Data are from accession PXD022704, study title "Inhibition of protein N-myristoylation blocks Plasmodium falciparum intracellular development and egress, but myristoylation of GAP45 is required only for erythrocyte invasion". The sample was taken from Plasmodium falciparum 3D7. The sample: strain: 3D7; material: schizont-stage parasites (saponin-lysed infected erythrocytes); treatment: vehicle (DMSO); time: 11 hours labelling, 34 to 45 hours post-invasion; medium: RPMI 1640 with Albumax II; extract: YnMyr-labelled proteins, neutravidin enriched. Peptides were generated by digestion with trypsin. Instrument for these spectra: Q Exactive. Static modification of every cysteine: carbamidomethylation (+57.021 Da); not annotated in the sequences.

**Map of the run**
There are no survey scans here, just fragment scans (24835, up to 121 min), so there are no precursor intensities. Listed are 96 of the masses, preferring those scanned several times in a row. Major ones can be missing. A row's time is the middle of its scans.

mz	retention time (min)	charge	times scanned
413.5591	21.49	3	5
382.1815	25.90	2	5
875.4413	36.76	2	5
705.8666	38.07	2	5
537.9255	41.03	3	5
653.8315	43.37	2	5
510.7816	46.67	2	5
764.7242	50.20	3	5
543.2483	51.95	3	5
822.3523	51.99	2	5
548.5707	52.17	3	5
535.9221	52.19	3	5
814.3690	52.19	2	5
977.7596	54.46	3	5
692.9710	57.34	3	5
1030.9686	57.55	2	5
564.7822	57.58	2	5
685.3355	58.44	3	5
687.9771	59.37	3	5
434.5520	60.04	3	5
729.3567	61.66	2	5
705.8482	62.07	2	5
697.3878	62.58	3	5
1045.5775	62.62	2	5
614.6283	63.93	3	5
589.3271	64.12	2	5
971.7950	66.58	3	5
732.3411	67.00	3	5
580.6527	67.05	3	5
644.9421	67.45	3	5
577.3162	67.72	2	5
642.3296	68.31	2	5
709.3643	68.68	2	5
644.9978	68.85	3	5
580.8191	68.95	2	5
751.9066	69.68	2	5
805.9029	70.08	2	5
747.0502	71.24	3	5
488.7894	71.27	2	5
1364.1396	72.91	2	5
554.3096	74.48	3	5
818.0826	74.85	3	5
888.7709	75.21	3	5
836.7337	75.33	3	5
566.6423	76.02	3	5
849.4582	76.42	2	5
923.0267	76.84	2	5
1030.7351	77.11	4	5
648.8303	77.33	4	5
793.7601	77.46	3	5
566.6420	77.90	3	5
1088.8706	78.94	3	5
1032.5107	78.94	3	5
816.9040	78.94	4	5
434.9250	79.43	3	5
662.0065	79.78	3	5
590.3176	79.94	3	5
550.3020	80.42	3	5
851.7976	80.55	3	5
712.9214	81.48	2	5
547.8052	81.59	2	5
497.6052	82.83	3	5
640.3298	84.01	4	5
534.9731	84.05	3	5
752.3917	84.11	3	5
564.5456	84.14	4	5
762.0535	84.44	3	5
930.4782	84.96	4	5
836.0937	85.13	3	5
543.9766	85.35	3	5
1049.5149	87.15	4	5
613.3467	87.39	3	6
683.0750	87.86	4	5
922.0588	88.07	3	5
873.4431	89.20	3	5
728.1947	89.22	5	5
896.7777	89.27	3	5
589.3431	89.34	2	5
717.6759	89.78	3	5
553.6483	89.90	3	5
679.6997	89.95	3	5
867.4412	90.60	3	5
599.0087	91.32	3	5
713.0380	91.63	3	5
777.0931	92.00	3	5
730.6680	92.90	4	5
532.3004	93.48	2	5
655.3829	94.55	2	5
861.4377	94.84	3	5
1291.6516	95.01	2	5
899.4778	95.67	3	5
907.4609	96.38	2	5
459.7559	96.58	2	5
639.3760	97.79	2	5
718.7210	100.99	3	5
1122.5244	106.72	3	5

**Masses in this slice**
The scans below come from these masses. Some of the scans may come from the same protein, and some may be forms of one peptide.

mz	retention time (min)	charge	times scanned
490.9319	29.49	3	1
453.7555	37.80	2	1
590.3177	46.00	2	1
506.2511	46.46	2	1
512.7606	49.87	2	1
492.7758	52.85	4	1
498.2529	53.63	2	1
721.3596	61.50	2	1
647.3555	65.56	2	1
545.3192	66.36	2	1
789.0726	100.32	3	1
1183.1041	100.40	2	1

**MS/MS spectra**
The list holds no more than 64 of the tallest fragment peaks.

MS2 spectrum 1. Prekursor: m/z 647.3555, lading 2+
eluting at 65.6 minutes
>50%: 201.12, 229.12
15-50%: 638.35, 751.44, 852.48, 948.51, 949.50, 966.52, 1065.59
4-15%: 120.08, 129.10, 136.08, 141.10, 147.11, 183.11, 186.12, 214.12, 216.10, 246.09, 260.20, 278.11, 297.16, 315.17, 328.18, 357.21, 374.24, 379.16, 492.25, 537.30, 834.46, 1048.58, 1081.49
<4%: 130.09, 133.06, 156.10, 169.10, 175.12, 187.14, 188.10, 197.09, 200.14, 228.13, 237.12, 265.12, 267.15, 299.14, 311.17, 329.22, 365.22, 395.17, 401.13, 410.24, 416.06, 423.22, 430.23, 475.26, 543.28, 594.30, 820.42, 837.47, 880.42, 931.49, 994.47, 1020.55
Ion assignments: 129.10 y1-H2O; 130.09 y1-NH3; 136.08 immonium Y; 147.11 y1; 188.10 int NT-CO; 200.14 int NL-CO; 201.12 a2; 216.10 int NT; 228.13 int NL; 229.12 b2; 237.12 int TY-CO; 260.20 y2; 265.12 int TY; 278.11 int YN; 297.16 int VNT-H2O; 315.17 int VNT; 328.18 b3; 357.21 y3-NH3; 374.24 y3; 379.16 int TYN; 430.23 int NTIT; 492.25 int ITYN; 537.30 y4; 543.28 b5; 638.35 y5; 751.44 y6; 834.46 y7-H2O; 852.48 y7; 948.51 y8-H2O; 949.50 y8-NH3; 966.52 y8; 1048.58 y9-NH3; 1065.59 y9
Proposed peptide: DIVNTITYNLK
Estimated confidence: 0.99
Protein: aspartate carbamoyltransferase (PF3D7_1344800, A0A5K1K910)
Looks chimeric with: NVSNFFYFEK, 2+, precursor 647.81. Ions: 214.12 b2; 423.22 y3; 880.42 y6; 994.47 y7; 1081.49 y8

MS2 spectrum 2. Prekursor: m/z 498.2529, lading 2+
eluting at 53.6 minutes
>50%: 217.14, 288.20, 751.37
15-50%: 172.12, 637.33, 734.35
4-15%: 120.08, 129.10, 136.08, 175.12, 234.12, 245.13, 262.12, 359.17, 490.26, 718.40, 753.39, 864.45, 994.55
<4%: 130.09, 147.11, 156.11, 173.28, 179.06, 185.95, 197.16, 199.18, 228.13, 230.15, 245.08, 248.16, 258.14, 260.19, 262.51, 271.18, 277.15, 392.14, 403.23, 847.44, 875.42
Ion assignments: 120.08 immonium F; 175.12 y1; 217.14 a2; 228.13 int IN; 234.12 int NF-CO; 245.13 b2; 262.12 int NF; 271.18 y2-NH3; 288.20 y2; 359.17 b3; 403.23 y3; 490.26 y4; 637.33 y5; 734.35 y6-NH3; 751.37 y6; 847.44 y7-NH3; 864.45 y7
Proposed peptide: MINFSDIR
Estimated confidence: 0.99
Protein: Inner membrane complex sub-compartment protein 1 (PF3D7_1011000, Q8IJT5)

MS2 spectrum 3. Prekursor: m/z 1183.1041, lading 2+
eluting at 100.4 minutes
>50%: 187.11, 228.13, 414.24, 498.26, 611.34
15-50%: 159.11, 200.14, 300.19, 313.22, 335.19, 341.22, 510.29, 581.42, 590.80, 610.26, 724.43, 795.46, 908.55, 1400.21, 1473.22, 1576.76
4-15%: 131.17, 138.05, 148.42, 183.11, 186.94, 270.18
Ion assignments: 159.11 a2; 187.11 b2; 200.14 int IN-CO; 228.13 int IN; 300.19 b3; 335.19 y3; 341.22 int INI; 414.24 b4; 498.26 y4; 510.29 b5-NH3; 611.34 y5; 724.43 y6; 795.46 y7; 908.55 y8
Proposed peptide: SVINIDDVDDEELLAILYTSK
Estimated confidence: 0.90
Protein: aspartate carbamoyltransferase (PF3D7_1344800, A0A5K1K910)

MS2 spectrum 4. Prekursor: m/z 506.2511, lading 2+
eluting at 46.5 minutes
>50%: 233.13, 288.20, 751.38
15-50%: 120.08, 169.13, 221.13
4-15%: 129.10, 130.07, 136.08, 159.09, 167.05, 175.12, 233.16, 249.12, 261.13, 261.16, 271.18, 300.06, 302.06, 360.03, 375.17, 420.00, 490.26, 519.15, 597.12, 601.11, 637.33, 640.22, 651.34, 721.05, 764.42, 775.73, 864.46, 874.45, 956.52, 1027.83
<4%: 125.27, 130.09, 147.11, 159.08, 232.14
Relative to scan 2, the neutral mass is about 16.00 Da heavier. Recurring here: scan 2's y1, y2, y4, y5, y6 and y7. Shifted by that mass: scan 2's b2 to 261.13, b3 to 375.17.
Ion assignments: 120.08 immonium F; 175.12 y1; 233.13 a2; 261.13 b2; 271.18 y2-NH3; 288.20 y2; 375.17 b3; 490.26 y4; 637.33 y5; 751.38 y6; 864.46 y7
Proposed peptide: M(+15.99)INFSDIR
Estimated confidence: 0.99
Protein: Inner membrane complex sub-compartment protein 1 (PF3D7_1011000, Q8IJT5)

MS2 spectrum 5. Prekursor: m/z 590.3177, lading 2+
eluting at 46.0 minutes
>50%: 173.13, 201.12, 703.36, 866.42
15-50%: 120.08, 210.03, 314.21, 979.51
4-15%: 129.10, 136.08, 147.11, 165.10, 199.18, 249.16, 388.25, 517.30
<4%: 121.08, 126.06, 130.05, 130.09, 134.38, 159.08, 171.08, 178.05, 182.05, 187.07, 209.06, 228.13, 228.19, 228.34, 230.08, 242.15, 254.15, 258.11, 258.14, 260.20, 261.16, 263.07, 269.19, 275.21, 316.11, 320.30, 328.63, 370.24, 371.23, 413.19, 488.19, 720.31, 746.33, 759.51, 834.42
Ion assignments: 129.10 y1-H2O; 130.09 y1-NH3; 136.08 immonium Y; 147.11 y1; 159.08 int GE-CO; 173.13 a2; 187.07 int GE; 201.12 b2; 242.15 int QL; 258.11 int EQ; 260.20 y2; 314.21 b3; 316.11 int GEE; 370.24 y3-H2O; 371.23 y3-NH3; 388.25 y3; 517.30 y4; 703.36 y6; 866.42 y7; 979.51 y8
Proposed peptide: SLLYGEEQLK
Estimated confidence: 0.99
Protein: Inner membrane complex sub-compartment protein 1 (PF3D7_1011000, Q8IJT5)

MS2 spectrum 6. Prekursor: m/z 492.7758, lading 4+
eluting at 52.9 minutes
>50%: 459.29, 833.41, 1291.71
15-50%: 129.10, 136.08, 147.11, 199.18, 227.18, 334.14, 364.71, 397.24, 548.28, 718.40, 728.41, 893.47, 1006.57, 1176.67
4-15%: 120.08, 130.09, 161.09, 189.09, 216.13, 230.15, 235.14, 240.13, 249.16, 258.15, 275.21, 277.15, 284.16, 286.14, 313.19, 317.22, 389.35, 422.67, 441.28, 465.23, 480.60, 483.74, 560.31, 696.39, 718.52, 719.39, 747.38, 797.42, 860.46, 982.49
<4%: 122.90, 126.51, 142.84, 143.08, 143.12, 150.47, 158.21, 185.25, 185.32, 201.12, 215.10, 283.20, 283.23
Ion assignments: 129.10 y1-H2O; 130.09 y1-NH3; 136.08 immonium Y; 147.11 y1; 161.09 int ST-CO; 189.09 int ST; 199.18 a2; 201.12 int LS; 215.10 int VD; 216.13 int SK; 227.18 b2; 230.15 y4++; 249.16 int IY-CO; 275.21 y2; 277.15 int IY; 286.14 int DGI; 313.19 int PSK; 397.24 b4-H2O; 441.28 y4-H2O; 459.29 y4; 465.23 int LSTY; 548.28 int IYRD; 560.31 b5-H2O; 1006.57 y8; 1176.67 y10; 1291.71 y11
Proposed peptide: ILSTYVDGIIYRDPSKK
Estimated confidence: 0.98
Protein: aspartate carbamoyltransferase (PF3D7_1344800, A0A5K1K910)

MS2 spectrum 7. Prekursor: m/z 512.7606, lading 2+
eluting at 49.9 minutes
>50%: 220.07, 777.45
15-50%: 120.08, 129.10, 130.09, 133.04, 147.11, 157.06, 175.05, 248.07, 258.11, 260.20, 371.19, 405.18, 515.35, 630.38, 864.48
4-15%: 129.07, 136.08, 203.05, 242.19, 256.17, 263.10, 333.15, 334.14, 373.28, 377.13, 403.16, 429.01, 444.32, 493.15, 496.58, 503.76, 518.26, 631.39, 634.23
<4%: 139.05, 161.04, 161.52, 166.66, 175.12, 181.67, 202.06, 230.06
Ion assignments: 120.08 immonium F; 129.10 y1-H2O; 130.09 y1-NH3; 133.04 a1; 147.11 y1; 220.07 a2; 230.06 b2-H2O; 242.19 y2-H2O; 248.07 b2; 256.17 int AAI; 258.11 int DAA; 260.20 y2; 263.10 int FD; 334.14 int FDA; 371.19 int DAAI; 373.28 y3; 377.13 b3-H2O; 405.18 int FDAA; 444.32 y4; 503.76 precursor-H2O++; 515.35 y5; 630.38 y6; 634.23 b6-H2O; 777.45 y7; 864.48 y8
Proposed peptide: CSFDAAILK
Estimated confidence: 0.99
Protein: aspartate carbamoyltransferase (PF3D7_1344800, A0A5K1K910)

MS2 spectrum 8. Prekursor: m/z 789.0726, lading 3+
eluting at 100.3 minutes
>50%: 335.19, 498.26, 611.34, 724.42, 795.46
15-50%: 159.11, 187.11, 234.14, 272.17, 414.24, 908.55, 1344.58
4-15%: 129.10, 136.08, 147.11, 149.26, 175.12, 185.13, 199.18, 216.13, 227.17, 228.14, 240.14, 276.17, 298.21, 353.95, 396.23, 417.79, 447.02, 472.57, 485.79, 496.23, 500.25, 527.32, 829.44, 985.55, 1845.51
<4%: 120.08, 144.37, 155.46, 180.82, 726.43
Same neutral mass as scan 3, at another charge and at about the same time. The peaks in common include scan 3's b2, b4, y3, y4, y5, y6, y7 and y8.
Ion assignments: 129.10 y1-H2O; 136.08 immonium Y; 147.11 y1; 159.11 a2; 185.13 int LA; 187.11 b2; 199.18 int LL-CO; 216.13 y2-H2O; 227.17 int LL; 228.14 int IN; 234.14 y2; 298.21 int LLA; 335.19 y3; 396.23 b4-H2O; 414.24 b4; 498.26 y4; 527.32 b5; 611.34 y5; 724.42 y6; 795.46 y7; 908.55 y8; 1344.58 b12
Proposed peptide: SVINIDDVDDEELLAILYTSK
Estimated confidence: 0.99
Protein: aspartate carbamoyltransferase (PF3D7_1344800, A0A5K1K910)

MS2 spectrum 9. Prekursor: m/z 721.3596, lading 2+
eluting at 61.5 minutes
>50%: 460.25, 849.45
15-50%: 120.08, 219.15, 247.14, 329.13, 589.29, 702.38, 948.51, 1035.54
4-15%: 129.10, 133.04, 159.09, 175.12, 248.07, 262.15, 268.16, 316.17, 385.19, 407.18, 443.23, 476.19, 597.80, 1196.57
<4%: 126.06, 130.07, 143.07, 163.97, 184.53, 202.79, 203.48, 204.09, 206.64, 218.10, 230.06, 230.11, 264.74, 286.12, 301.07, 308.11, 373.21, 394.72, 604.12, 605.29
Ion assignments: 120.08 immonium F; 133.04 immonium C(cam); 175.12 y1; 219.15 a2; 230.06 int CS-H2O; 247.14 b2; 248.07 int CS; 308.11 int FC; 407.18 b3; 443.23 y4-NH3; 460.25 y4; 476.19 b4-H2O; 589.29 y5; 702.38 y6; 849.45 y7; 948.51 y8; 1035.54 y9
Proposed peptide: VFCSVFLEPSTR
Estimated confidence: 0.99
Protein: aspartate carbamoyltransferase (PF3D7_1344800, A0A5K1K910)

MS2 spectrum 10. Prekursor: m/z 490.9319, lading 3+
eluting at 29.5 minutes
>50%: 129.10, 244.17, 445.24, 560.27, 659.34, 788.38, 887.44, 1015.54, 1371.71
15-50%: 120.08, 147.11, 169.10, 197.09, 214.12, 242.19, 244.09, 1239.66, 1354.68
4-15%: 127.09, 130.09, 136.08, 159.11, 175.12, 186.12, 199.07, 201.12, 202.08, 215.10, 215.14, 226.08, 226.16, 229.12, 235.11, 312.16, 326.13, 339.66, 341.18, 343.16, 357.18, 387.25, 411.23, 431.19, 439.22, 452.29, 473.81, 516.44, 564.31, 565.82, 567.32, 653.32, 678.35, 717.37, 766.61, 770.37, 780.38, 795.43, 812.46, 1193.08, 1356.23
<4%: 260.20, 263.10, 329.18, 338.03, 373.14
Ion assignments: 129.10 y1-H2O; 130.09 y1-NH3; 147.11 y1; 186.12 a2; 197.09 b2-NH3; 201.12 int VE-CO; 202.08 int SN; 214.12 b2; 215.10 int VD; 226.08 int NE-H2O; 226.16 y2-H2O; 229.12 int VE; 242.19 int IK; 244.09 int NE; 244.17 y2; 326.13 b3-NH3; 341.18 y3-NH3; 343.16 b3; 357.18 int NEI; 439.22 b4-NH3; 445.24 y4; 560.27 y5; 567.32 b5-NH3; 659.34 y6; 770.37 y7-H2O; 788.38 y7; 795.43 b7-NH3; 812.46 b7; 887.44 y8; 1015.54 y9; 1239.66 y11-H2O; 1354.68 y12-NH3; 1371.71 y12
Proposed peptide: VNEIKVEVDSNPK
Estimated confidence: 0.99
Protein: aspartate carbamoyltransferase (PF3D7_1344800, A0A5K1K910)

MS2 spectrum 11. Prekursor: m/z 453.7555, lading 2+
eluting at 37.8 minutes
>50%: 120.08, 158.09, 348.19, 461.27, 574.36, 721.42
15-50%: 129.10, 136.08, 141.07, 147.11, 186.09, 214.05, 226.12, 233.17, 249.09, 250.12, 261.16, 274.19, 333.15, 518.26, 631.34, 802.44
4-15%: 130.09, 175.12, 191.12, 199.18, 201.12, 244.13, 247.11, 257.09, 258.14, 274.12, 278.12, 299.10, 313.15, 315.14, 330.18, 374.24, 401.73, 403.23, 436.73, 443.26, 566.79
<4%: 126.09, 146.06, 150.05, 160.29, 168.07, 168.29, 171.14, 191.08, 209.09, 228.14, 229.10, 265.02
Ion assignments: 129.10 y1-H2O; 130.09 y1-NH3; 147.11 y1; 158.09 a2; 186.09 b2; 201.12 int LS; 244.13 y2-NH3; 261.16 y2; 315.14 b3-H2O; 330.18 y3-H2O; 333.15 b3; 348.19 y3; 374.24 int FIL; 443.26 y4-H2O; 461.27 y4; 574.36 y5; 721.42 y6
Proposed peptide: NAFILSNK
Estimated confidence: 0.99
Protein: aspartate carbamoyltransferase (PF3D7_1344800, A0A5K1K910)

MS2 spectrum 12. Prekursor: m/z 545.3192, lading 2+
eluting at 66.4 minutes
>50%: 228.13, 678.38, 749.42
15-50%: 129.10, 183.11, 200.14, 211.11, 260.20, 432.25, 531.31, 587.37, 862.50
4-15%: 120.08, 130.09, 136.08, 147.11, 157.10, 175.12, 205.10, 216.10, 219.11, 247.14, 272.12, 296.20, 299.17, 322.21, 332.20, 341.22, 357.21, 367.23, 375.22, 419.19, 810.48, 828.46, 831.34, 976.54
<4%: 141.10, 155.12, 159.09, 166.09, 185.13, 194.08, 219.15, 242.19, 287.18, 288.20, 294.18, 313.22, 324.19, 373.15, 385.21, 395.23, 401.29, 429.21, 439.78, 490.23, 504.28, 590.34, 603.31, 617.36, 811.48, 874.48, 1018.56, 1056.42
Ion assignments: 120.08 immonium F; 129.10 y1-H2O; 130.09 y1-NH3; 147.11 y1; 157.10 int VG; 185.13 int IA; 200.14 a2; 211.11 b2-NH3; 219.11 int AF; 219.15 int FV-CO; 228.13 b2; 242.19 y2-H2O; 247.14 int FV; 260.20 y2; 272.12 int VGD; 299.17 int NIA; 313.22 a3; 324.19 b3-NH3; 332.20 int IAF; 341.22 b3; 357.21 y3-H2O; 375.22 y3; 385.21 int VGDL; 395.23 b4-NH3; 419.19 int FVGD; 432.25 y4; 531.31 y5; 678.38 y6; 749.42 y7; 862.50 y8
Proposed peptide: LNIAFVGDLK
Estimated confidence: 0.99
Protein: aspartate carbamoyltransferase (PF3D7_1344800, A0A5K1K910)

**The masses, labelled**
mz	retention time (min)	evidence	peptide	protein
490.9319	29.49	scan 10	VNEIKVEVDSNPK	aspartate carbamoyltransferase (A0A5K1K910)
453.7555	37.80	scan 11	NAFILSNK	aspartate carbamoyltransferase (A0A5K1K910)
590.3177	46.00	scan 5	SLLYGEEQLK	Inner membrane complex sub-compartment protein 1 (Q8IJT5)
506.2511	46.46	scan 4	M(+15.99)INFSDIR	Inner membrane complex sub-compartment protein 1 (Q8IJT5)
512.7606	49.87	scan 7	CSFDAAILK	aspartate carbamoyltransferase (A0A5K1K910)
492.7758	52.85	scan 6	ILSTYVDGIIYRDPSKK	aspartate carbamoyltransferase (A0A5K1K910)
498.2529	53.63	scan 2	MINFSDIR	Inner membrane complex sub-compartment protein 1 (Q8IJT5)
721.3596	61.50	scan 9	VFCSVFLEPSTR	aspartate carbamoyltransferase (A0A5K1K910)
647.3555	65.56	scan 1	DIVNTITYNLK	aspartate carbamoyltransferase (A0A5K1K910)
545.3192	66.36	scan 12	LNIAFVGDLK	aspartate carbamoyltransferase (A0A5K1K910)
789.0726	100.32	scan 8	SVINIDDVDDEELLAILYTSK	aspartate carbamoyltransferase (A0A5K1K910)
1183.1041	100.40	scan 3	SVINIDDVDDEELLAILYTSK	aspartate carbamoyltransferase (A0A5K1K910)

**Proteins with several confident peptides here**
- Scans 1, 3, 6, 7, 8, 9, 10, 11 and 12: 8 peptides of aspartate carbamoyltransferase (PF3D7_1344800, A0A5K1K910). These scans cover residues 59-79, 98-109, 112-120, 148-164, 214-223, 255-265, 312-319 and 337-349 of its 375 residues.
- Scans 2, 4 and 5: 2 peptides of Inner membrane complex sub-compartment protein 1 (PF3D7_1011000, Q8IJT5). These scans cover residues 77-94 of its 144 residues.